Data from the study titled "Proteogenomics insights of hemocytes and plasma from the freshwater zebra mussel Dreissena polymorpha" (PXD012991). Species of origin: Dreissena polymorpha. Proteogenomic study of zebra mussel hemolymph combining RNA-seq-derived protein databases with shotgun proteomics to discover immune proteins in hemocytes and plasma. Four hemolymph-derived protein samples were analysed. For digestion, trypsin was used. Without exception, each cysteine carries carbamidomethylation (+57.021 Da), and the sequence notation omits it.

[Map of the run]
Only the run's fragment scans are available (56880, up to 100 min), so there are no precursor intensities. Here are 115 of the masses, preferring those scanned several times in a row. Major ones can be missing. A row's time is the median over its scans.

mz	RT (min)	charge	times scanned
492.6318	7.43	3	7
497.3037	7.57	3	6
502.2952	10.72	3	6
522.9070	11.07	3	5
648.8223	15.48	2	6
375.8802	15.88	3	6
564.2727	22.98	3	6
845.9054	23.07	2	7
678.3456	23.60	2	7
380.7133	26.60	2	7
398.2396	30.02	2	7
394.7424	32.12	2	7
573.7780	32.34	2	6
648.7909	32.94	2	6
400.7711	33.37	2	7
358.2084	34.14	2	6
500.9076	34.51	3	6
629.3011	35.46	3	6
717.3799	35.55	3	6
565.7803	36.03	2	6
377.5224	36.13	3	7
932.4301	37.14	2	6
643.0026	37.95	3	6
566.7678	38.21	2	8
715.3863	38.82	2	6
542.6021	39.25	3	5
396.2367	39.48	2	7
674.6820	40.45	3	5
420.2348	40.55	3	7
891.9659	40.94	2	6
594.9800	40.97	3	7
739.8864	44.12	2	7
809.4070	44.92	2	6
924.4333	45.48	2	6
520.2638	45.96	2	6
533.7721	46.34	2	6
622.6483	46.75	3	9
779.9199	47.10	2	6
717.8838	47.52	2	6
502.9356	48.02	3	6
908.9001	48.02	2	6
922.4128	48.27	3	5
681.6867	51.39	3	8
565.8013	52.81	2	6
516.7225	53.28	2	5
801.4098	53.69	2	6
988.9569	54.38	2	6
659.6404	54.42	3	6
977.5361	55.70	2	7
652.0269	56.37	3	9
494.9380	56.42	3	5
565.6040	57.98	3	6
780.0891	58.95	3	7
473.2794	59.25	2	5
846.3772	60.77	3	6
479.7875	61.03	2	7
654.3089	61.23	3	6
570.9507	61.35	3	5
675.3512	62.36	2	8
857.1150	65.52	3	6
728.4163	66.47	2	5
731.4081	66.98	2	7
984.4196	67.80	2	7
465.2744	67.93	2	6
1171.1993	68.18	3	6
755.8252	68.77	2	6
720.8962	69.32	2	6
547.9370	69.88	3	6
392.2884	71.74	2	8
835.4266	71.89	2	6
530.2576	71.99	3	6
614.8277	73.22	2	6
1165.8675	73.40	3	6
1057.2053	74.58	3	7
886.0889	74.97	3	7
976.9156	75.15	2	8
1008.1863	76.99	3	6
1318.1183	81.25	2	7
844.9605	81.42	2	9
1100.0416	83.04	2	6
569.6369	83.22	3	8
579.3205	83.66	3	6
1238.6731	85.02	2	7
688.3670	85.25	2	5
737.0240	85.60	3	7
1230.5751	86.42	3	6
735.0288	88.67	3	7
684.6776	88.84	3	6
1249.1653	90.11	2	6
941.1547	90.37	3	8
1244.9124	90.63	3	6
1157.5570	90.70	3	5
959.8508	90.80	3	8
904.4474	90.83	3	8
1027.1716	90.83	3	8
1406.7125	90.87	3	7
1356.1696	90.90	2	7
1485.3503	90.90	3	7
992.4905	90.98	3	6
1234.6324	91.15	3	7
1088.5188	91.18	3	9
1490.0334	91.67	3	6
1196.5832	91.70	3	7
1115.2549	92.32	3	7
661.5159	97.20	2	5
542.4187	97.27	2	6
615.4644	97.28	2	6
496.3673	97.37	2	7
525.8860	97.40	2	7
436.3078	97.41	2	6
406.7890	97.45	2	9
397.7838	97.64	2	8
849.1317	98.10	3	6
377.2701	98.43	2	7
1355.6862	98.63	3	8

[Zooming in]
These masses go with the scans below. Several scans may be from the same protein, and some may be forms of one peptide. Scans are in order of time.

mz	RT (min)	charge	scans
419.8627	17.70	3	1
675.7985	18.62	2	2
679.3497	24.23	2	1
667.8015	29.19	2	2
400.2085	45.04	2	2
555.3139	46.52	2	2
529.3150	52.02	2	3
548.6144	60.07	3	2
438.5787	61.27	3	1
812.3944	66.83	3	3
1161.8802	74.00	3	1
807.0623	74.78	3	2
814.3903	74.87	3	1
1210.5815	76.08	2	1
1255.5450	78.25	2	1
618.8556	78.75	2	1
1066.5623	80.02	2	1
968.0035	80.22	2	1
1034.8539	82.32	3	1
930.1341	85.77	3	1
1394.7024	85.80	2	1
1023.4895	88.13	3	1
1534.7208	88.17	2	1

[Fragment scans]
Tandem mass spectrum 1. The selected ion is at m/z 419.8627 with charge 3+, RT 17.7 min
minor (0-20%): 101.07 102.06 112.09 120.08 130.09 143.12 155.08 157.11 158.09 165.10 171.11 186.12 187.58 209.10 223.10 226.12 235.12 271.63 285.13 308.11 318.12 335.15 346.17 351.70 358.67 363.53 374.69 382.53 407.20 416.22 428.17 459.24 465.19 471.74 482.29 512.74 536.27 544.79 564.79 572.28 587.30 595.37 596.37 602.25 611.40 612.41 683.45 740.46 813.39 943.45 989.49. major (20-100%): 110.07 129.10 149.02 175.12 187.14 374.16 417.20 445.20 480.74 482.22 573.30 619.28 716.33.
Possible identities:
#1 RGCAPPHFCR (confident)
Source protein: Small ribosomal subunit protein eS19 (DPMN_076934, A0A9D3YP01)
Ion assignments:
m/z 110.07: Imm-H
m/z 112.09: Imm-R-NH3
m/z 120.08: Imm-F
m/z 157.11: y1-H2O+
m/z 158.09: y1-NH3+
m/z 175.12: y1+
m/z 187.58: b3++
m/z 223.10: b4++
m/z 235.12: PH internal
m/z 271.63: b5++
m/z 285.13: HF internal
m/z 308.11: FC internal
m/z 318.12: y2-NH3+
m/z 335.15: y2+
m/z 346.17: a3+
m/z 358.67: y5++
m/z 374.16: b3+
m/z 407.20: y6++
m/z 417.20: a4+
m/z 428.17: b4-NH3+
m/z 445.20: b4+
m/z 465.19: y3-NH3+
m/z 482.22: y3+
m/z 602.25: y4-NH3+
m/z 619.28: y4+
m/z 716.33: y5+
m/z 813.39: y6+

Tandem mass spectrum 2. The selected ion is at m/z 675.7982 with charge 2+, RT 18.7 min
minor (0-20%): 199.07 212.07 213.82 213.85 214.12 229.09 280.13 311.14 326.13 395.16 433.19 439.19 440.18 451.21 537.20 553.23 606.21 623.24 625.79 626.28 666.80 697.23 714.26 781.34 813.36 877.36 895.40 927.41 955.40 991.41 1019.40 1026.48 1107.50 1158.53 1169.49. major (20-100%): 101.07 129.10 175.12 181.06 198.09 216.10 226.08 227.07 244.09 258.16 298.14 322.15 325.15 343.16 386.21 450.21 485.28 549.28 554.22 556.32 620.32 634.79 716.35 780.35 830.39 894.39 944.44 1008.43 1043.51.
Possible identities:
#1 QDVNNCAVQM[+15.9949]R (confident)
Source protein: Fibrinogen C-terminal domain-containing protein (DPMN_129865, A0A9D4H1Y3)
Ion assignments:
m/z 101.07: a1+
m/z 175.12: y1+
m/z 214.12: VN internal
m/z 216.10: a2+
m/z 226.08: b2-H2O+
m/z 227.07: b2-NH3+
m/z 229.09: NN internal
m/z 244.09: b2+
m/z 258.16: y2-CH4SO+
m/z 322.15: y2+
m/z 325.15: b3-H2O+
m/z 326.13: b3-NH3+
m/z 343.16: b3+
m/z 386.21: y3-CH4SO+
m/z 433.19: y3-NH3+
m/z 439.19: b4-H2O+
m/z 440.18: b4-NH3+
m/z 450.21: y3+
m/z 485.28: y4-CH4SO+
m/z 549.28: y4+
m/z 553.23: b5-H2O+
m/z 554.22: b5-NH3+
m/z 556.32: y5-CH4SO+
m/z 620.32: y5+
m/z 666.80: parent-H2O++
m/z 714.26: b6-NH3+
m/z 716.35: y6-CH4SO+
m/z 780.35: y6+
m/z 830.39: y7-CH4SO+
m/z 877.36: y7-NH3+
m/z 894.39: y7+
m/z 944.44: y8-CH4SO+
m/z 991.41: y8-NH3+
m/z 1008.43: y8+
m/z 1043.51: y9-CH4SO+
m/z 1107.50: y9+
m/z 1158.53: y10-CH4SO+

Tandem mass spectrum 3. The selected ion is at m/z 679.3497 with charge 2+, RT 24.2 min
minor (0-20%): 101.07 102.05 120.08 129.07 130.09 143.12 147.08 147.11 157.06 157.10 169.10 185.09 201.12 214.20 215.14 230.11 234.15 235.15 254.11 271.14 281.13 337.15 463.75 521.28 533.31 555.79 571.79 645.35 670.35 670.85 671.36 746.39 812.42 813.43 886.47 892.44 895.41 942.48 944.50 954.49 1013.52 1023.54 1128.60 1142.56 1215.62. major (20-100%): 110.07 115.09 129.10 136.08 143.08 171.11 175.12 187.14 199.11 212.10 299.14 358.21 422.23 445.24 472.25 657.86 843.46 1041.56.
Possible identities:
#1 AASSPTPTTVSPNK (confident)
Source protein: Dynein light intermediate chain (DPMN_179897, A0A9D4EFX7)
Ion assignments:
m/z 115.09: a2+
m/z 129.10: y1-H2O+
m/z 130.09: y1-NH3+
m/z 143.08: b2+
m/z 147.11: y1+
m/z 157.10: SP-CO internal
m/z 171.11: PT-CO internal
m/z 185.09: SP internal
m/z 199.11: PT internal
m/z 201.12: TV internal
m/z 212.10: b3-H2O+
m/z 230.11: b3+
m/z 299.14: b4-H2O+
m/z 358.21: y3+
m/z 422.23: y8++
m/z 445.24: y4+
m/z 463.75: y9-H2O++
m/z 521.28: y10++
m/z 555.79: y11-H2O++
m/z 645.35: y6+
m/z 670.35: parent-H2O++
m/z 670.85: parent-NH3++
m/z 746.39: y7+
m/z 843.46: y8+
m/z 944.50: y9+
m/z 1023.54: y10-H2O+
m/z 1041.56: y10+
m/z 1128.60: y11+
m/z 1215.62: y12+

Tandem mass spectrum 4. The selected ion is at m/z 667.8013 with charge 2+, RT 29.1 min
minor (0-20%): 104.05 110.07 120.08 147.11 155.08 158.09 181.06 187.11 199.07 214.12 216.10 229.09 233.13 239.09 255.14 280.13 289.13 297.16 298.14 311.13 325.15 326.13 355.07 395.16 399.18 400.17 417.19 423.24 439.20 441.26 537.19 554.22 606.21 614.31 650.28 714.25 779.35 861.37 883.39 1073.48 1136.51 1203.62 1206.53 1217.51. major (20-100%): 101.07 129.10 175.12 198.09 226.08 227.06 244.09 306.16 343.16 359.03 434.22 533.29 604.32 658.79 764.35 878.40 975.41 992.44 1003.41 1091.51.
Compared with scan 2, this peptide measures about 15.99 Da lighter. The peaks in common include that scan's b2+, b3+ and y1+. Moved by the same mass: scan 2's y2+ to 306.16, y3+ to 434.22, y4+ to 533.29, y5+ to 604.32, y6+ to 764.35.
Possible identities:
#1 QDVNNCAVQMR (confident)
Source protein: Fibrinogen C-terminal domain-containing protein (DPMN_129865, A0A9D4H1Y3)
Ion assignments:
m/z 101.07: a1+
m/z 104.05: Imm-M
m/z 158.09: y1-NH3+
m/z 175.12: y1+
m/z 214.12: VN internal
m/z 216.10: a2+
m/z 226.08: b2-H2O+
m/z 227.06: b2-NH3+
m/z 229.09: NN internal
m/z 244.09: b2+
m/z 289.13: y2-NH3+
m/z 306.16: y2+
m/z 325.15: b3-H2O+
m/z 326.13: b3-NH3+
m/z 343.16: b3+
m/z 417.19: y3-NH3+
m/z 434.22: y3+
m/z 439.20: b4-H2O+
m/z 533.29: y4+
m/z 554.22: b5-NH3+
m/z 604.32: y5+
m/z 658.79: parent-H2O++
m/z 714.25: b6-NH3+
m/z 764.35: y6+
m/z 861.37: y7-NH3+
m/z 878.40: y7+
m/z 975.41: y8-NH3+
m/z 992.44: y8+
m/z 1091.51: y9+
m/z 1206.53: y10+

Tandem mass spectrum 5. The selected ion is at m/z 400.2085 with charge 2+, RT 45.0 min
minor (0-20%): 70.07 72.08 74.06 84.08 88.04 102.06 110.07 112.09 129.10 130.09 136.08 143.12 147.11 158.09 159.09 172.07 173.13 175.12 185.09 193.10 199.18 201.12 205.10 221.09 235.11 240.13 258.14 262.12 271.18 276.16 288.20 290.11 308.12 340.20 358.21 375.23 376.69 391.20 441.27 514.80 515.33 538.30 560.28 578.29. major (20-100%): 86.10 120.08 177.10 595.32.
Possible identities:
#1 GFGYSLR (confident)
Source protein: Fibrinogen C-terminal domain-containing protein (DPMN_129865, A0A9D4H1Y3)
Ion assignments:
m/z 86.10: Imm-L/I
m/z 112.09: Imm-R-NH3
m/z 120.08: Imm-F
m/z 136.08: Imm-Y
m/z 158.09: y1-NH3+
m/z 173.13: SL-CO internal
m/z 175.12: y1+
m/z 177.10: a2+
m/z 193.10: GY-CO internal
m/z 201.12: SL internal
m/z 205.10: b2+
m/z 221.09: GY internal
m/z 262.12: b3+
m/z 271.18: y2-NH3+
m/z 288.20: y2+
m/z 290.11: GYS-H2O internal
m/z 308.12: GYS internal
m/z 358.21: y3-NH3+
m/z 375.23: y3+
m/z 391.20: parent-H2O++
m/z 538.30: y4+
m/z 578.29: y5-NH3+
m/z 595.32: y5+

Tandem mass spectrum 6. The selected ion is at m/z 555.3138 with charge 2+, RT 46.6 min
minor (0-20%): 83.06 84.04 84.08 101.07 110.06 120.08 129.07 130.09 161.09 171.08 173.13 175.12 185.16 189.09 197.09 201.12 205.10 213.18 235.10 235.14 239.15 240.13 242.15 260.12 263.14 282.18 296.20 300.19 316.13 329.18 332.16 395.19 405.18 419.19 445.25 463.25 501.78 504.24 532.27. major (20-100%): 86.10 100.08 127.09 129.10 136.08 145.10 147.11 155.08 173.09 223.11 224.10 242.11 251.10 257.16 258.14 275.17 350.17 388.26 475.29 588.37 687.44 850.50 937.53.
Possible identities:
#1 ATSYVISIQK (confident)
Source protein: Fibrinogen C-terminal domain-containing protein (DPMN_129865, A0A9D4H1Y3)
Ion assignments:
m/z 84.04: Imm-Q-NH3
m/z 84.08: Imm-K-NH3
m/z 86.10: Imm-L/I
m/z 101.07: Imm-Q
m/z 129.10: y1-H2O+
m/z 130.09: y1-NH3+
m/z 136.08: Imm-Y
m/z 145.10: a2+
m/z 147.11: y1+
m/z 155.08: b2-H2O+
m/z 161.09: TS-CO internal
m/z 171.08: TS-H2O internal
m/z 173.09: b2+
m/z 173.13: IS-CO internal
m/z 189.09: TS internal
m/z 201.12: IS internal
m/z 223.11: SY-CO internal
m/z 235.14: YV-CO internal
m/z 242.11: b3-H2O+
m/z 242.15: IQ internal
m/z 251.10: SY internal
m/z 257.16: y2-H2O+
m/z 258.14: y2-NH3+
m/z 260.12: b3+
m/z 263.14: YV internal
m/z 275.17: y2+
m/z 282.18: VIS-H2O internal
m/z 300.19: VIS internal
m/z 329.18: SIQ internal
m/z 332.16: SYV-H2O internal
m/z 350.17: SYV internal
m/z 388.26: y3+
m/z 405.18: b4-H2O+
m/z 463.25: SYVI internal
m/z 475.29: y4+
m/z 504.24: b5-H2O+
m/z 588.37: y5+
m/z 687.44: y6+
m/z 850.50: y7+
m/z 937.53: y8+

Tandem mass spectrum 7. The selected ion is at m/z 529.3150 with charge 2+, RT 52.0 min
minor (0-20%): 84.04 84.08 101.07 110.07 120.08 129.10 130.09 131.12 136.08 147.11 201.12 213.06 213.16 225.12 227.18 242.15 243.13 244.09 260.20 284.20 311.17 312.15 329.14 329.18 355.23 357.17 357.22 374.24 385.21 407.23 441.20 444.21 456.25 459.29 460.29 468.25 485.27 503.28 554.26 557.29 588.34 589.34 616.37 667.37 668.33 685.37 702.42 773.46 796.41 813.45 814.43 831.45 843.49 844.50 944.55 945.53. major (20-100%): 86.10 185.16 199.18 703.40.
Possible identities:
#1 ILQSLENLK (confident)
Source protein: Small ribosomal subunit protein eS19 (DPMN_076934, A0A9D3YP01)
Ion assignments:
m/z 84.04: Imm-E-H2O
m/z 84.08: Imm-K-NH3
m/z 86.10: Imm-L/I
m/z 101.07: Imm-Q
m/z 129.10: y1-H2O+
m/z 130.09: y1-NH3+
m/z 147.11: y1+
m/z 199.18: a2+
m/z 201.12: SL internal
m/z 225.12: LE-H2O internal
m/z 227.18: b2+
m/z 242.15: LQ internal
m/z 243.13: LE internal
m/z 244.09: EN internal
m/z 260.20: y2+
m/z 311.17: LQS-H2O internal
m/z 329.18: LQS internal
m/z 355.23: b3+
m/z 357.17: LEN internal
m/z 357.22: y3-NH3+
m/z 374.24: y3+
m/z 407.23: y7-H2O++
m/z 444.21: SLEN internal
m/z 485.27: y4-H2O+
m/z 503.28: y4+
m/z 616.37: y5+
m/z 703.40: y6+
m/z 813.45: y7-H2O+
m/z 814.43: y7-NH3+
m/z 831.45: y7+
m/z 944.55: y8+
Further peaks fit a co-eluting peptide: IVAAIEAQLK (2+, m/z 528.33): b2+ 213.16, b3+ 284.20, y4+ 459.29, y5+ 588.34, y8+ 843.49

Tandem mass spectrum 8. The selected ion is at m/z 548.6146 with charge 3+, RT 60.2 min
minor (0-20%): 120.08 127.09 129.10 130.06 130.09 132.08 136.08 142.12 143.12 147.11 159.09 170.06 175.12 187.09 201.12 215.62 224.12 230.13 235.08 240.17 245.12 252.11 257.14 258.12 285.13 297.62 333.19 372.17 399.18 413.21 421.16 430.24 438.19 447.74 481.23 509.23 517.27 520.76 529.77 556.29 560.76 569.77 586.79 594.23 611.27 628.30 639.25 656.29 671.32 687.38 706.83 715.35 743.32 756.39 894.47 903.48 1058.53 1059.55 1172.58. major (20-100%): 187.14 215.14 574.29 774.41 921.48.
Possible identities:
#1 TLAWNHFSLGSPASR (confident)
Source protein: Fibrinogen C-terminal domain-containing protein (DPMN_129865, A0A9D4H1Y3)
Ion assignments:
m/z 120.08: Imm-F
m/z 159.09: Imm-W
m/z 175.12: y1+
m/z 187.14: a2+
m/z 201.12: SL internal
m/z 215.14: b2+
m/z 215.62: y4++
m/z 224.12: NH-CO internal
m/z 230.13: AW-CO internal
m/z 245.12: y2-NH3+
m/z 252.11: NH internal
m/z 257.14: HF-CO internal
m/z 258.12: AW internal
m/z 285.13: HF internal
m/z 333.19: y3+
m/z 372.17: AWN internal
m/z 399.18: NHF internal
m/z 413.21: y4-NH3+
m/z 430.24: y4+
m/z 438.19: WNH internal
m/z 509.23: AWNH internal
m/z 517.27: y5+
m/z 520.76: y10-H2O++
m/z 529.77: y10++
m/z 556.29: y6-H2O+
m/z 574.29: y6+
m/z 586.79: y11++
m/z 671.32: y12-NH3++
m/z 687.38: y7+
m/z 706.83: y13-NH3++
m/z 715.35: y13++
m/z 774.41: y8+
m/z 903.48: y9-H2O+
m/z 921.48: y9+
m/z 1058.53: y10+
m/z 1172.58: y11+

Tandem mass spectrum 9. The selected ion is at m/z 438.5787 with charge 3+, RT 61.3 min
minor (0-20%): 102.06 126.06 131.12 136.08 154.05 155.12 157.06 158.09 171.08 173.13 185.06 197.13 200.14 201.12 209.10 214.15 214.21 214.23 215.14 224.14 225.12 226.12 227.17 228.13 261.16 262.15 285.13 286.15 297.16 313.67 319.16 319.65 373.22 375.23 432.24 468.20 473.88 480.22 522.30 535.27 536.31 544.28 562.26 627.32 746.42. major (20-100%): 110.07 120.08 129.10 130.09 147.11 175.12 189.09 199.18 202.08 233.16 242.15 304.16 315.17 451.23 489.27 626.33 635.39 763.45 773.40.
Possible identities:
#1 ILSNLFHGLGDK (confident)
Source protein: Eukaryotic translation initiation factor 3 subunit M (DPMN_000778, A0A9D4MK79)
Ion assignments:
m/z 110.07: Imm-H
m/z 120.08: Imm-F
m/z 129.10: y1-H2O+
m/z 130.09: y1-NH3+
m/z 147.11: y1+
m/z 199.18: a2+
m/z 227.17: b2+
m/z 228.13: GLG internal
m/z 297.16: LSN-H2O internal
m/z 313.67: y6++
m/z 315.17: LSN internal
m/z 319.16: y3+
m/z 432.24: y4+
m/z 489.27: y5+
m/z 544.28: y10++
m/z 626.33: y6+
m/z 773.40: y7+

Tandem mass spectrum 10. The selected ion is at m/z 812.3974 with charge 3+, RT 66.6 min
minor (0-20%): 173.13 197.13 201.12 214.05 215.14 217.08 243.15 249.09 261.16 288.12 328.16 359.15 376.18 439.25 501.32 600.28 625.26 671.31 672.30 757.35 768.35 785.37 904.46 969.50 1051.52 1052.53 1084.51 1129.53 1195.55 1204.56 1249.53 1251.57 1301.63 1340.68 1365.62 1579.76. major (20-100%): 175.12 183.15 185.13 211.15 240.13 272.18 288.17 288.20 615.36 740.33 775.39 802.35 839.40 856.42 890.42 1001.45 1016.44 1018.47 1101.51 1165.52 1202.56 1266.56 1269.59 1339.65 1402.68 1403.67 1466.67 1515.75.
Possible identities:
#1 ALTDAGNNVLTVTM[+15.9949]QDCNNVIR (confident)
Source protein: Fibrinogen C-terminal domain-containing protein (DPMN_129865, A0A9D4H1Y3)
Ion assignments:
m/z 173.13: TV-CO internal
m/z 175.12: y1+
m/z 185.13: b2+
m/z 197.13: LT-H2O internal
m/z 201.12: TV internal
m/z 215.14: LT internal
m/z 217.08: TD internal
m/z 249.09: TM[+15.9949] internal
m/z 288.12: TDA internal
m/z 288.20: y2+
m/z 328.16: NNV internal
m/z 501.32: y4+
m/z 615.36: y5+
m/z 625.26: y10-NH3++
m/z 757.35: b8+
m/z 775.39: y6+
m/z 839.40: b9-NH3+
m/z 856.42: b9+
m/z 890.42: y7+
m/z 969.50: b10+
m/z 1001.45: y8-NH3+
m/z 1018.47: y8+
m/z 1101.51: y9-CH4SO+
m/z 1165.52: y9+
m/z 1202.56: y10-CH4SO+
m/z 1249.53: y10-NH3+
m/z 1266.56: y10+
m/z 1301.63: y11-CH4SO+
m/z 1365.62: y11+
m/z 1402.68: y12-CH4SO+
m/z 1403.67: y12-CH4SO+ iso1
m/z 1466.67: y12+
m/z 1515.75: y13-CH4SO+
m/z 1579.76: y13+

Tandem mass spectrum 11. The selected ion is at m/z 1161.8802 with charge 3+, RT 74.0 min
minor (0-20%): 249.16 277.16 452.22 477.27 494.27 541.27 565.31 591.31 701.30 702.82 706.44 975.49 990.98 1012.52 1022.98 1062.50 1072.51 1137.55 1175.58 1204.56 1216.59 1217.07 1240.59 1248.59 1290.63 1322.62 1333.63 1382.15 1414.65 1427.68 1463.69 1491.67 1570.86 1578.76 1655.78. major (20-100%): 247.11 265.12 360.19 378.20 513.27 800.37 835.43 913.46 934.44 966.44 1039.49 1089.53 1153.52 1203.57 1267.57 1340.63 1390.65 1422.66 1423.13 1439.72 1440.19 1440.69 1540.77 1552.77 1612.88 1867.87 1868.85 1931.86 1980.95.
Possible identities:
#1 YTLYVNSFASGHVLPDDLSHNNGM[+15.9949]PFSTIDR (confident)
Source protein: Fibrinogen C-terminal domain-containing protein (DPMN_129865, A0A9D4H1Y3)
Ion assignments:
m/z 247.11: b2-H2O+
m/z 249.16: LY-CO internal
m/z 265.12: b2+
m/z 277.16: LY internal
m/z 360.19: b3-H2O+
m/z 378.20: b3+
m/z 452.22: LSHN internal
m/z 477.27: TLYV internal
m/z 513.27: a4+
m/z 541.27: b4+
m/z 591.31: y5+
m/z 702.82: y12++
m/z 835.43: y7+
m/z 934.44: y17-CH4SO++
m/z 966.44: y17++
m/z 975.49: y9-CH4SO+
m/z 990.98: y18-CH4SO++
m/z 1022.98: y18++
m/z 1039.49: y9+
m/z 1072.51: y19++
m/z 1089.53: y10-CH4SO+
m/z 1153.52: y10+
m/z 1175.58: a11+
m/z 1203.57: b11+
m/z 1204.56: y22-NH3++
m/z 1216.59: y23-CH4SO++
m/z 1248.59: y23++
m/z 1267.57: y11+
m/z 1322.62: b12-H2O+
m/z 1340.63: b12+
m/z 1390.65: y26-CH4SO++
m/z 1422.66: y26++
m/z 1427.68: y13-CH4SO+
m/z 1439.72: b13+
m/z 1463.69: y27-NH3++
m/z 1491.67: y13+
m/z 1540.77: y14-CH4SO+
m/z 1552.77: b14+
m/z 1655.78: y15-CH4SO+
m/z 1867.87: y17-CH4SO+
m/z 1931.86: y17+
m/z 1980.95: y18-CH4SO+

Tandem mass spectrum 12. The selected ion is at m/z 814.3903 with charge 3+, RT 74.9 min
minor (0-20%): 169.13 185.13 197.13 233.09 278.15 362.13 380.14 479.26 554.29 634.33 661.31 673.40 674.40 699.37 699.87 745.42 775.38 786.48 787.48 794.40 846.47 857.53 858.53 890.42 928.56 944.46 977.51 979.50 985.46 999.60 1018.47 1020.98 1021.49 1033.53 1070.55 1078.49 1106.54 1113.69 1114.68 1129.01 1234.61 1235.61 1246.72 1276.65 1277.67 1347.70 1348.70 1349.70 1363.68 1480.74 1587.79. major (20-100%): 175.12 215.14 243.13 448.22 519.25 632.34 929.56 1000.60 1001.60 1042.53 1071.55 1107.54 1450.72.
Possible identities: no reliable match

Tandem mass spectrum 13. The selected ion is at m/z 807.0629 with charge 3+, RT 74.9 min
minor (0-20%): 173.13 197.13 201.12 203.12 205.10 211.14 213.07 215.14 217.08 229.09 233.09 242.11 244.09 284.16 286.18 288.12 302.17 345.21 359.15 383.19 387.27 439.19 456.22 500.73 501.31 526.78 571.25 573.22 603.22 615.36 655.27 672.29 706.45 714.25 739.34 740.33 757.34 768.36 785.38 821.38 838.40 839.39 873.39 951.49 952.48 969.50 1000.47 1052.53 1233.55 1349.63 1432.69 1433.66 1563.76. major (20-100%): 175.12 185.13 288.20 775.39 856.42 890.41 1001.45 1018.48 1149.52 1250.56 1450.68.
Compared with scan 10, the neutral mass is about 16.00 Da lighter. The peaks in common include scan 10's b10+, y1+, y2+, y4+, y5+, y6+, y7+ and y8+. Moved by the same mass: that scan's y9+ to 1149.52, y10+ to 1250.56, y11+ to 1349.63, y12+ to 1450.68, y13+ to 1563.76.
Possible identities:
#1 ALTDAGNNVLTVTMQDCNNVIR (confident)
Source protein: Fibrinogen C-terminal domain-containing protein (DPMN_129865, A0A9D4H1Y3)
Ion assignments:
m/z 173.13: TV-CO internal
m/z 175.12: y1+
m/z 185.13: b2+
m/z 197.13: LT-H2O internal
m/z 201.12: TV internal
m/z 205.10: TM-CO internal
m/z 215.14: LT internal
m/z 217.08: TD internal
m/z 229.09: NN internal
m/z 233.09: TM internal
m/z 244.09: QD internal
m/z 284.16: TVT-H2O internal
m/z 286.18: b3+
m/z 288.12: TDA internal
m/z 288.20: y2+
m/z 302.17: TVT internal
m/z 383.19: b4-H2O+
m/z 387.27: y3+
m/z 500.73: y8-H2O++
m/z 501.31: y4+
m/z 615.36: y5+
m/z 739.34: b8-H2O+
m/z 740.33: b8-NH3+
m/z 757.34: b8+
m/z 775.39: y6+
m/z 838.40: b9-H2O+
m/z 839.39: b9-NH3+
m/z 856.42: b9+
m/z 873.39: y7-NH3+
m/z 890.41: y7+
m/z 951.49: b10-H2O+
m/z 952.48: b10-NH3+
m/z 969.50: b10+
m/z 1000.47: y8-H2O+
m/z 1001.45: y8-NH3+
m/z 1018.48: y8+
m/z 1052.53: b11-H2O+
m/z 1149.52: y9+
m/z 1233.55: y10-NH3+
m/z 1250.56: y10+
m/z 1349.63: y11+
m/z 1433.66: y12-NH3+
m/z 1450.68: y12+
m/z 1563.76: y13+

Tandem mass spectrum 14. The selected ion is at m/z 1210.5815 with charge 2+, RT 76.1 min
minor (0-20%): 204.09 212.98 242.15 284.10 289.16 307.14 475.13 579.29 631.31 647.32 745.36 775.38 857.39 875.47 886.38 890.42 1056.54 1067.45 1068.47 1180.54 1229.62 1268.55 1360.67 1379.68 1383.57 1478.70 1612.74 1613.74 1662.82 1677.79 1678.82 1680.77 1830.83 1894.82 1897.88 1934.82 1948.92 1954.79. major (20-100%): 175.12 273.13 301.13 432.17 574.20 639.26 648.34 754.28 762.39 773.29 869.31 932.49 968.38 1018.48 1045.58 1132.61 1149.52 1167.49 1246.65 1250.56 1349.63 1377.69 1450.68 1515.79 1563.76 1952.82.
Relative to scan 13, the neutral mass is about 0.98 Da heavier. The peaks in common include that scan's y6+, y7+, y8+, y9+, y10+, y11+, y12+ and y13+. Moved by the same mass: that scan's b9+ to 857.39.
Possible identities:
#1 ALTDAGN[+0.9840]NVLTVTMQDCNNVIR (likely)
#2 ALTDAGNN[+0.9840]VLTVTMQDCNNVIR (unlikely)
These differ only in where the modification sits.
Source protein: Fibrinogen C-terminal domain-containing protein (DPMN_129865, A0A9D4H1Y3)
Ion assignments under the best match:
m/z 175.12: y1+
m/z 775.38: y6+
m/z 857.39: b9+
m/z 890.42: y7+
m/z 1018.48: y8+
m/z 1149.52: y9+
m/z 1250.56: y10+
m/z 1349.63: y11+
m/z 1450.68: y12+
m/z 1563.76: y13+
m/z 1662.82: y14+
m/z 1948.92: y17+

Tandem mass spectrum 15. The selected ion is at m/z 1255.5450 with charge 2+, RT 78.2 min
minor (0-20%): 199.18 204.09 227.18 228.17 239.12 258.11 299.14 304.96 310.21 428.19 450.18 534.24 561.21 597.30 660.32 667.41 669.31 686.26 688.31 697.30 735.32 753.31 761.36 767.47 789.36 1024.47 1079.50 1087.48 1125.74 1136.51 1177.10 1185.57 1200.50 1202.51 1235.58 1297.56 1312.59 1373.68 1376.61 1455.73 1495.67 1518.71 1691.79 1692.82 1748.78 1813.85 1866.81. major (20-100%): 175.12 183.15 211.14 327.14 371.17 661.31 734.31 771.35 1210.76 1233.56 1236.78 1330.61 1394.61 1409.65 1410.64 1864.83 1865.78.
Possible identities:
#1 YYPLCGPYTPPGGFYDGM[+15.9949]FYK at M+1 (probable)
Source protein: Fibrinogen C-terminal domain-containing protein (DPMN_129865, A0A9D4H1Y3)
Ion assignments:
m/z 299.14: a2+
m/z 327.14: b2+
m/z 371.17: PLC internal
m/z 428.19: PLCG internal
m/z 534.24: YPLC internal
m/z 597.30: y5-CH4SO+
m/z 661.31: y5+
m/z 669.31: a5+
m/z 688.31: PLCGPY internal
m/z 697.30: b5+
m/z 1136.51: y10-CH4SO+
m/z 1200.50: y10+
m/z 1233.56: y11-CH4SO+
m/z 1297.56: y11+
m/z 1330.61: y12-CH4SO+
m/z 1376.61: y12-H2O+
m/z 1394.61: y12+
m/z 1495.67: y13+

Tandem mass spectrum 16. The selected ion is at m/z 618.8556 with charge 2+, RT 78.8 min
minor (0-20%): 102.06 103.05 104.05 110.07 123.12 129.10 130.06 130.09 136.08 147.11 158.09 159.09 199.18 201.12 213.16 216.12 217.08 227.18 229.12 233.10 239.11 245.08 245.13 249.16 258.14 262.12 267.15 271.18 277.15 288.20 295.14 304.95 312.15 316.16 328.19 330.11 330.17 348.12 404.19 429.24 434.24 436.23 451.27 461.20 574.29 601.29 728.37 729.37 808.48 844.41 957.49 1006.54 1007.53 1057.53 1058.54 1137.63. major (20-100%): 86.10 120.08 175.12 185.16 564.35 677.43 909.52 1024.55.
Possible identities:
#1 VLDTMILYLR (confident)
Source protein: SERRATE/Ars2 N-terminal domain-containing protein (DPMN_101523, A0A9D4LIX3)
Ion assignments:
m/z 86.10: Imm-L/I
m/z 104.05: Imm-M
m/z 136.08: Imm-Y
m/z 158.09: y1-NH3+
m/z 175.12: y1+
m/z 185.16: a2+
m/z 199.18: IL-CO internal
m/z 201.12: LD-CO internal
m/z 213.16: b2+
m/z 217.08: DT internal
m/z 227.18: IL internal
m/z 229.12: LD internal
m/z 233.10: TM internal
m/z 245.13: MI internal
m/z 249.16: LY-CO internal
m/z 271.18: y2-NH3+
m/z 277.15: LY internal
m/z 288.20: y2+
m/z 328.19: b3+
m/z 330.11: DTM-H2O internal
m/z 330.17: LDT internal
m/z 348.12: DTM internal
m/z 429.24: b4+
m/z 434.24: y3-NH3+
m/z 451.27: y3+
m/z 564.35: y4+
m/z 677.43: y5+
m/z 808.48: y6+
m/z 909.52: y7+
m/z 1006.54: y8-H2O+
m/z 1007.53: y8-NH3+
m/z 1024.55: y8+
m/z 1137.63: y9+

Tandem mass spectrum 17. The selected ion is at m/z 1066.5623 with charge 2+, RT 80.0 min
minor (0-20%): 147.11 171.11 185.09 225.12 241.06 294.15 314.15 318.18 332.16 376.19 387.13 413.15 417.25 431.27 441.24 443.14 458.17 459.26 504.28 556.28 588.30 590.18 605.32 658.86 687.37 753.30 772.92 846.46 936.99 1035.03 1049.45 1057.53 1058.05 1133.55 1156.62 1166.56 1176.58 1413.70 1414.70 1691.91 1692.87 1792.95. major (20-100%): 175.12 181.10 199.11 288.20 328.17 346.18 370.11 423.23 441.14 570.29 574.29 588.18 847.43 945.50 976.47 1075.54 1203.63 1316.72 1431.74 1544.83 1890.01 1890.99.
Possible identities:
#1 [+42.0106]-SIPTFIDIKVENQTSELR (confident)
Source protein: Eukaryotic translation initiation factor 3 subunit M (DPMN_000778, A0A9D4MK79)
Ion assignments:
m/z 171.11: PT-CO internal
m/z 175.12: y1+
m/z 181.10: PT-H2O internal
m/z 199.11: PT internal
m/z 225.12: b2-H2O+
m/z 288.20: y2+
m/z 328.17: PTF-H2O internal
m/z 346.18: PTF internal
m/z 376.19: FID internal
m/z 417.25: y3+
m/z 423.23: b4-H2O+
m/z 441.24: b4+
m/z 504.28: y4+
m/z 570.29: b5-H2O+
m/z 574.29: PTFID internal
m/z 588.30: b5+
m/z 605.32: y5+
m/z 658.86: y11++
m/z 687.37: PTFIDI internal
m/z 772.92: y13++
m/z 846.46: y14++
m/z 847.43: y7+
m/z 936.99: y16-NH3++
m/z 945.50: y16++
m/z 976.47: y8+
m/z 1057.53: y9-H2O+
m/z 1058.05: parent-NH3++
m/z 1075.54: y9+
m/z 1203.63: y10+
m/z 1316.72: y11+
m/z 1431.74: y12+
m/z 1544.83: y13+
m/z 1691.91: y14+
m/z 1792.95: y15+
m/z 1890.01: y16+

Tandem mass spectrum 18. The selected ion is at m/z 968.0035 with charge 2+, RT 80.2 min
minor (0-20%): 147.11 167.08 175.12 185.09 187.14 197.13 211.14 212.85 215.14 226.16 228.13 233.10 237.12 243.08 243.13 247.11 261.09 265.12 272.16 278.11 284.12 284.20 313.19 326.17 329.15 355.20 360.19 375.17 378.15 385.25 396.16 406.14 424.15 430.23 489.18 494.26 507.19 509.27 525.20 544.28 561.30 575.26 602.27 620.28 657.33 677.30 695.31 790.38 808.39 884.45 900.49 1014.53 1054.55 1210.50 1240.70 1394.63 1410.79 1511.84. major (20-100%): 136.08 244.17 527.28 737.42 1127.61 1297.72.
Possible identities:
#1 EMYTLGIINYPIPGEPK (confident)
Source protein: Actin-related protein 2/3 complex subunit 3 (DPMN_010265, A0A9D4MYH8)
Ion assignments:
m/z 136.08: Imm-Y
m/z 147.11: y1+
m/z 187.14: TL-CO internal
m/z 197.13: TL-H2O internal
m/z 211.14: PI internal
m/z 215.14: TL internal
m/z 226.16: y2-H2O+
m/z 228.13: IN internal
m/z 233.10: a2+
m/z 237.12: YT-CO internal
m/z 243.08: b2-H2O+
m/z 244.17: y2+
m/z 247.11: YT-H2O internal
m/z 261.09: b2+
m/z 265.12: YT internal
m/z 272.16: TLG internal
m/z 278.11: NY internal
m/z 284.12: PGE internal
m/z 284.20: LGI internal
m/z 355.20: y3-H2O+
m/z 375.17: NYP internal
m/z 385.25: TLGI internal
m/z 396.16: a3+
m/z 406.14: b3-H2O+
m/z 424.15: b3+
m/z 430.23: y4+
m/z 494.26: PIPGE internal
m/z 507.19: b4-H2O+
m/z 509.27: y5-H2O+
m/z 525.20: b4+
m/z 527.28: y5+
m/z 620.28: b5-H2O+
m/z 677.30: b6-H2O+
m/z 695.31: b6+
m/z 737.42: y7+
m/z 790.38: b7-H2O+
m/z 808.39: b7+
m/z 900.49: y8+
m/z 1014.53: y9+
m/z 1127.61: y10+
m/z 1240.70: y11+
m/z 1297.72: y12+
m/z 1410.79: y13+
m/z 1511.84: y14+

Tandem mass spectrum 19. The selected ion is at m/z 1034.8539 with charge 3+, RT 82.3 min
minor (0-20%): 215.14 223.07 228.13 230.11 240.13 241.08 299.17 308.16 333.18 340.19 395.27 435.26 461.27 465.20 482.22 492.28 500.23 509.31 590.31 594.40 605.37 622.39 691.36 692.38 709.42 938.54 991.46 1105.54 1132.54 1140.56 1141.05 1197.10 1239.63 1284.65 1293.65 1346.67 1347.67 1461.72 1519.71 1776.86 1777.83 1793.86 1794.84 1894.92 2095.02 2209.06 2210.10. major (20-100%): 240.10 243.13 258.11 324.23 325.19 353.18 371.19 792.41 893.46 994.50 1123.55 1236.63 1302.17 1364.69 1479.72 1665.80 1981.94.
Possible identities:
#1 EQLEPILANLSTQWDQLETTTTEKADK (confident)
Source protein: Uncharacterized protein (DPMN_099610, A0A9D4LFY0)
Ion assignments:
m/z 215.14: LE-CO internal
m/z 228.13: NL internal
m/z 230.11: a2+
m/z 240.10: b2-H2O+
m/z 241.08: b2-NH3+
m/z 243.13: LE internal
m/z 258.11: b2+
m/z 299.17: LAN internal
m/z 324.23: PIL internal
m/z 333.18: y3+
m/z 340.19: LEP internal
m/z 353.18: b3-H2O+
m/z 371.19: b3+
m/z 395.27: PILA internal
m/z 461.27: y4+
m/z 482.22: b4-H2O+
m/z 500.23: b4+
m/z 509.31: PILAN internal
m/z 590.31: y5+
m/z 622.39: PILANL internal
m/z 691.36: y6+
m/z 792.41: y7+
m/z 893.46: y8+
m/z 991.46: y17++
m/z 994.50: y9+
m/z 1105.54: y10-H2O+
m/z 1123.55: y10+
m/z 1140.56: y20++
m/z 1197.10: y21++
m/z 1236.63: y11+
m/z 1293.65: y23-NH3++
m/z 1302.17: y23++
m/z 1346.67: y12-H2O+
m/z 1347.67: y12-NH3+
m/z 1364.69: y12+
m/z 1461.72: y13-H2O+
m/z 1479.72: y13+
m/z 1665.80: y14+
m/z 1793.86: y15+
m/z 1894.92: y16+
m/z 1981.94: y17+
m/z 2095.02: y18+
m/z 2209.06: y19+
m/z 2210.10: b19+

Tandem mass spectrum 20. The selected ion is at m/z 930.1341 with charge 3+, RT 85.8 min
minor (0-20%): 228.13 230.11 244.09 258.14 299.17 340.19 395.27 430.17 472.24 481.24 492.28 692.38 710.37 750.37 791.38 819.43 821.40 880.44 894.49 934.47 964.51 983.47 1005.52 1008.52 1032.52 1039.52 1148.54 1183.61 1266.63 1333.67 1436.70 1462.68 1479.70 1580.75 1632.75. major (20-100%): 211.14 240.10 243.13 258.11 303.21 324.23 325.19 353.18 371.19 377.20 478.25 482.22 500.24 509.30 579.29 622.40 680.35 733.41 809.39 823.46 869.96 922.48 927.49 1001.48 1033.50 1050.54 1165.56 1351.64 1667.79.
Relative to scan 19, this peptide measures about 314.16 Da lighter. The peaks in common include scan 19's b2+, b3+ and b4+. Moved by the same mass: scan 19's y6+ to 377.20 (y3+ here), y7+ to 478.25 (y4+ here), y8+ to 579.29 (y5+ here), y9+ to 680.35 (y6+ here), y10+ to 809.39 (y7+ here).
Possible identities:
#1 EQLEPILANLSTQWDQLETTTTEK (confident)
Source protein: Uncharacterized protein (DPMN_099610, A0A9D4LFY0)
Ion assignments:
m/z 211.14: PI internal
m/z 228.13: NL internal
m/z 230.11: a2+
m/z 240.10: b2-H2O+
m/z 243.13: LE internal
m/z 244.09: DQ internal
m/z 258.11: b2+
m/z 258.14: y2-H2O+
m/z 299.17: LAN internal
m/z 324.23: PIL internal
m/z 340.19: LEP internal
m/z 353.18: b3-H2O+
m/z 371.19: b3+
m/z 377.20: y3+
m/z 395.27: PILA internal
m/z 430.17: QWD internal
m/z 472.24: a4+
m/z 478.25: y4+
m/z 482.22: b4-H2O+
m/z 500.24: b4+
m/z 509.30: PILAN internal
m/z 579.29: y5+
m/z 622.40: PILANL internal
m/z 680.35: y6+
m/z 710.37: b6+
m/z 791.38: y7-H2O+
m/z 809.39: y7+
m/z 823.46: b7+
m/z 894.49: b8+
m/z 922.48: y8+
m/z 983.47: y17++
m/z 1008.52: b9+
m/z 1032.52: y9-H2O+
m/z 1033.50: y9-NH3+
m/z 1050.54: y9+
m/z 1148.54: y10-NH3+
m/z 1165.56: y10+
m/z 1351.64: y11+
m/z 1462.68: y12-NH3+
m/z 1479.70: y12+
m/z 1580.75: y13+
m/z 1667.79: y14+

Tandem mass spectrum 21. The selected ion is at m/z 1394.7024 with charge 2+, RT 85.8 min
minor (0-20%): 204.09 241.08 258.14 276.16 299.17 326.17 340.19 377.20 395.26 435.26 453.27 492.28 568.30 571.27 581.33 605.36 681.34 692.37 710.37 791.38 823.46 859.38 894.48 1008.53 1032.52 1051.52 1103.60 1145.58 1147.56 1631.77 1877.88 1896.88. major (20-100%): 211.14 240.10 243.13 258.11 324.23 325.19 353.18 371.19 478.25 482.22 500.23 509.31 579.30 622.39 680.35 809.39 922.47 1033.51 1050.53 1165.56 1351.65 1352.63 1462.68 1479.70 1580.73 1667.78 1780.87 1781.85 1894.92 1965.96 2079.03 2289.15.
Same neutral mass as scan 20, at another charge and at about the same time. Shared peaks include scan 20's y7+, y8+, y9+, y10+, y11+, y12+, y13+ and y14+.
Possible identities:
#1 EQLEPILANLSTQWDQLETTTTEK (confident)
Source protein: Uncharacterized protein (DPMN_099610, A0A9D4LFY0)
Ion assignments:
m/z 211.14: PI internal
m/z 240.10: b2-H2O+
m/z 241.08: b2-NH3+
m/z 243.13: LE internal
m/z 258.11: b2+
m/z 276.16: y2+
m/z 299.17: LAN internal
m/z 324.23: PIL internal
m/z 340.19: LEP internal
m/z 353.18: b3-H2O+
m/z 371.19: b3+
m/z 377.20: y3+
m/z 395.26: PILA internal
m/z 453.27: LEPI internal
m/z 478.25: y4+
m/z 482.22: b4-H2O+
m/z 500.23: b4+
m/z 509.31: PILAN internal
m/z 579.30: y5+
m/z 622.39: PILANL internal
m/z 680.35: y6+
m/z 692.37: b6-H2O+
m/z 710.37: b6+
m/z 791.38: y7-H2O+
m/z 809.39: y7+
m/z 823.46: b7+
m/z 894.48: b8+
m/z 922.47: y8+
m/z 1008.53: b9+
m/z 1032.52: y9-H2O+
m/z 1033.51: y9-NH3+
m/z 1050.53: y9+
m/z 1103.60: b10-H2O+
m/z 1147.56: y10-H2O+
m/z 1165.56: y10+
m/z 1351.65: y11+
m/z 1462.68: y12-NH3+
m/z 1479.70: y12+
m/z 1580.73: y13+
m/z 1667.78: y14+
m/z 1780.87: y15+
m/z 1877.88: y16-NH3+
m/z 1894.92: y16+
m/z 1965.96: y17+
m/z 2079.03: y18+
m/z 2289.15: y20+

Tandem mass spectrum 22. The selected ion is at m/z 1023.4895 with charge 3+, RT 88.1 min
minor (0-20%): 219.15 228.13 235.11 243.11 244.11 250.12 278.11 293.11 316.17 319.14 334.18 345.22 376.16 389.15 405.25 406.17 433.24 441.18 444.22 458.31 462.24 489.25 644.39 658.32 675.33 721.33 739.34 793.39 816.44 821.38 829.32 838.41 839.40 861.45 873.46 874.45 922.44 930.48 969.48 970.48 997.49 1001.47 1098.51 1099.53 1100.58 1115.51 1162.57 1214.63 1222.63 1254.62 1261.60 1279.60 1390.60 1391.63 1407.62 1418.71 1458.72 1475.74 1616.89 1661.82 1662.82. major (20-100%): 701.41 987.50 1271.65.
Possible identities:
#1 VSFVQNYYNYEWGFGNIGGGDGWLGLR (probable)
Source protein: Fibrinogen C-terminal domain-containing protein (DPMN_129865, A0A9D4H1Y3)
Ion assignments:
m/z 228.13: VQ internal
m/z 235.11: SF internal
m/z 243.11: QN internal
m/z 244.11: WG internal
m/z 250.12: NY-CO internal
m/z 278.11: NY internal
m/z 293.11: YE internal
m/z 316.17: b3-H2O+
m/z 319.14: FGN internal
m/z 334.18: b3+
m/z 345.22: y3+
m/z 405.25: a4+
m/z 406.17: QNY internal
m/z 433.24: b4+
m/z 441.18: NYY internal
m/z 458.31: y4+
m/z 462.24: SFVQ internal
m/z 489.25: FVQN internal
m/z 644.39: y5+
m/z 658.32: b6-NH3+
m/z 701.41: y6+
m/z 816.44: y7+
m/z 821.38: b7-NH3+
m/z 838.41: b7+
m/z 873.46: y8+
m/z 930.48: y9+
m/z 969.48: y10-H2O+
m/z 970.48: y10-NH3+
m/z 987.50: y10+
m/z 1001.47: b8+
m/z 1100.58: y11+
m/z 1115.51: b9+
m/z 1214.63: y12+
m/z 1254.62: y13-NH3+
m/z 1271.65: y13+
m/z 1390.60: b11-NH3+
m/z 1407.62: b11+
m/z 1418.71: y14+
m/z 1458.72: y15-NH3+
m/z 1475.74: y15+
m/z 1661.82: y16+
m/z 1662.82: y16+ iso1

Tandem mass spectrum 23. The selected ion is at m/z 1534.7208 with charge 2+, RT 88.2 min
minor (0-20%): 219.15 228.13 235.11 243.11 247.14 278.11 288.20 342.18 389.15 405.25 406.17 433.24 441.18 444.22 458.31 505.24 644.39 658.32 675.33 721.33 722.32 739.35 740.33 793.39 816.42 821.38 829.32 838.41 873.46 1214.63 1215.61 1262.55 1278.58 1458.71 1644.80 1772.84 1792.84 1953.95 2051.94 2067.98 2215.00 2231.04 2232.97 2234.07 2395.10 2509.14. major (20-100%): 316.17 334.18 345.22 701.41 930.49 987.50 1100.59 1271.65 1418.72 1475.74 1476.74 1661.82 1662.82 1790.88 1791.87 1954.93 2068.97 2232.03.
The same neutral mass as scan 22, at another charge and at about the same time. Shared peaks include scan 22's y9+, y10+, y11+, y12+, y13+, y14+, y15+ and y16+.
Possible identities:
#1 VSFVQNYYNYEWGFGNIGGGDGWLGLR (confident)
Source protein: Fibrinogen C-terminal domain-containing protein (DPMN_129865, A0A9D4H1Y3)
Ion assignments:
m/z 219.15: FV-CO internal
m/z 228.13: VQ internal
m/z 235.11: SF internal
m/z 243.11: QN internal
m/z 247.14: FV internal
m/z 278.11: NY internal
m/z 288.20: y2+
m/z 316.17: b3-H2O+
m/z 334.18: b3+
m/z 342.18: VQN internal
m/z 345.22: y3+
m/z 405.25: a4+
m/z 406.17: QNY internal
m/z 433.24: b4+
m/z 441.18: NYY internal
m/z 458.31: y4+
m/z 505.24: VQNY internal
m/z 644.39: y5+
m/z 658.32: b6-NH3+
m/z 701.41: y6+
m/z 821.38: b7-NH3+
m/z 838.41: b7+
m/z 873.46: y8+
m/z 930.49: y9+
m/z 987.50: y10+
m/z 1100.59: y11+
m/z 1214.63: y12+
m/z 1271.65: y13+
m/z 1278.58: b10+
m/z 1418.72: y14+
m/z 1458.71: y15-NH3+
m/z 1475.74: y15+
m/z 1476.74: y15+ iso1
m/z 1644.80: y16-NH3+
m/z 1661.82: y16+
m/z 1662.82: y16+ iso1
m/z 1772.84: y17-H2O+
m/z 1790.88: y17+
m/z 1953.95: y18+
m/z 1954.93: y18+ iso1
m/z 2067.98: y19+
m/z 2068.97: y19+ iso1
m/z 2231.04: y20+

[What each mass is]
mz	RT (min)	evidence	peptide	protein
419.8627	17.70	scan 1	RGCAPPHFCR	Small ribosomal subunit protein eS19 (A0A9D3YP01)
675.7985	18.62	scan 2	QDVNNCAVQM[+15.9949]R	Fibrinogen C-terminal domain-containing protein (A0A9D4H1Y3)
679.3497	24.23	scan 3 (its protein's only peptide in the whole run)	AASSPTPTTVSPNK	Dynein light intermediate chain (A0A9D4EFX7) (rests on one peptide)
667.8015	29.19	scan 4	QDVNNCAVQMR	Fibrinogen C-terminal domain-containing protein (A0A9D4H1Y3)
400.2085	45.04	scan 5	GFGYSLR	Fibrinogen C-terminal domain-containing protein (A0A9D4H1Y3)
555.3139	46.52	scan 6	ATSYVISIQK	Fibrinogen C-terminal domain-containing protein (A0A9D4H1Y3)
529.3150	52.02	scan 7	ILQSLENLK	Small ribosomal subunit protein eS19 (A0A9D3YP01)
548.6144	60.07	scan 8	TLAWNHFSLGSPASR	Fibrinogen C-terminal domain-containing protein (A0A9D4H1Y3)
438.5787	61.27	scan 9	ILSNLFHGLGDK	Eukaryotic translation initiation factor 3 subunit M (A0A9D4MK79)
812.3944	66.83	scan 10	ALTDAGNNVLTVTM[+15.9949]QDCNNVIR	Fibrinogen C-terminal domain-containing protein (A0A9D4H1Y3)
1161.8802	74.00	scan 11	YTLYVNSFASGHVLPDDLSHNNGM[+15.9949]PFSTIDR	Fibrinogen C-terminal domain-containing protein (A0A9D4H1Y3)
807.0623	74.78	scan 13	ALTDAGNNVLTVTMQDCNNVIR	Fibrinogen C-terminal domain-containing protein (A0A9D4H1Y3)
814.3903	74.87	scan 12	unknown	-
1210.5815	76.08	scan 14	ALTDAGN[+0.9840]NVLTVTMQDCNNVIR (site uncertain)	Fibrinogen C-terminal domain-containing protein (A0A9D4H1Y3)
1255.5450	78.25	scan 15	YYPLCGPYTPPGGFYDGM[+15.9949]FYK at M+1	Fibrinogen C-terminal domain-containing protein (A0A9D4H1Y3)
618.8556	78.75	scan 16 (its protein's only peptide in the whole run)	VLDTMILYLR	SERRATE/Ars2 N-terminal domain-containing protein (A0A9D4LIX3) (rests on one peptide)
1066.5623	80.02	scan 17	[+42.0106]-SIPTFIDIKVENQTSELR	Eukaryotic translation initiation factor 3 subunit M (A0A9D4MK79)
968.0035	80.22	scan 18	EMYTLGIINYPIPGEPK	Actin-related protein 2/3 complex subunit 3 (A0A9D4MYH8)
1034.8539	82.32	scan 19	EQLEPILANLSTQWDQLETTTTEKADK	Uncharacterized protein (A0A9D4LFY0)
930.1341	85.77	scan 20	EQLEPILANLSTQWDQLETTTTEK	Uncharacterized protein (A0A9D4LFY0)
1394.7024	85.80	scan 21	EQLEPILANLSTQWDQLETTTTEK	Uncharacterized protein (A0A9D4LFY0)
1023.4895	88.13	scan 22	VSFVQNYYNYEWGFGNIGGGDGWLGLR	Fibrinogen C-terminal domain-containing protein (A0A9D4H1Y3)
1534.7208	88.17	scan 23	VSFVQNYYNYEWGFGNIGGGDGWLGLR	Fibrinogen C-terminal domain-containing protein (A0A9D4H1Y3)

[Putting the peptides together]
- Scans 1 and 7: 2 peptides of Small ribosomal subunit protein eS19 (DPMN_076934, A0A9D3YP01). These scans cover residues 266-275 and 284-292 of its 330 residues.
- Scans 2, 4, 5, 6, 8, 10, 11, 13, 14, 15, 22 and 23: 8 peptides of Fibrinogen C-terminal domain-containing protein (DPMN_129865, A0A9D4H1Y3). These scans cover residues 90-99, 103-129, 133-211, 228-248 and 252-258 of its 267 residues.
- Scans 9 and 17: 2 peptides of Eukaryotic translation initiation factor 3 subunit M (DPMN_000778, A0A9D4MK79). These scans cover residues 2-19 and 107-118 of its 385 residues.
- Scans 19, 20 and 21: 2 peptides of Uncharacterized protein (DPMN_099610, A0A9D4LFY0). These scans cover residues 9-35 of its 112 residues.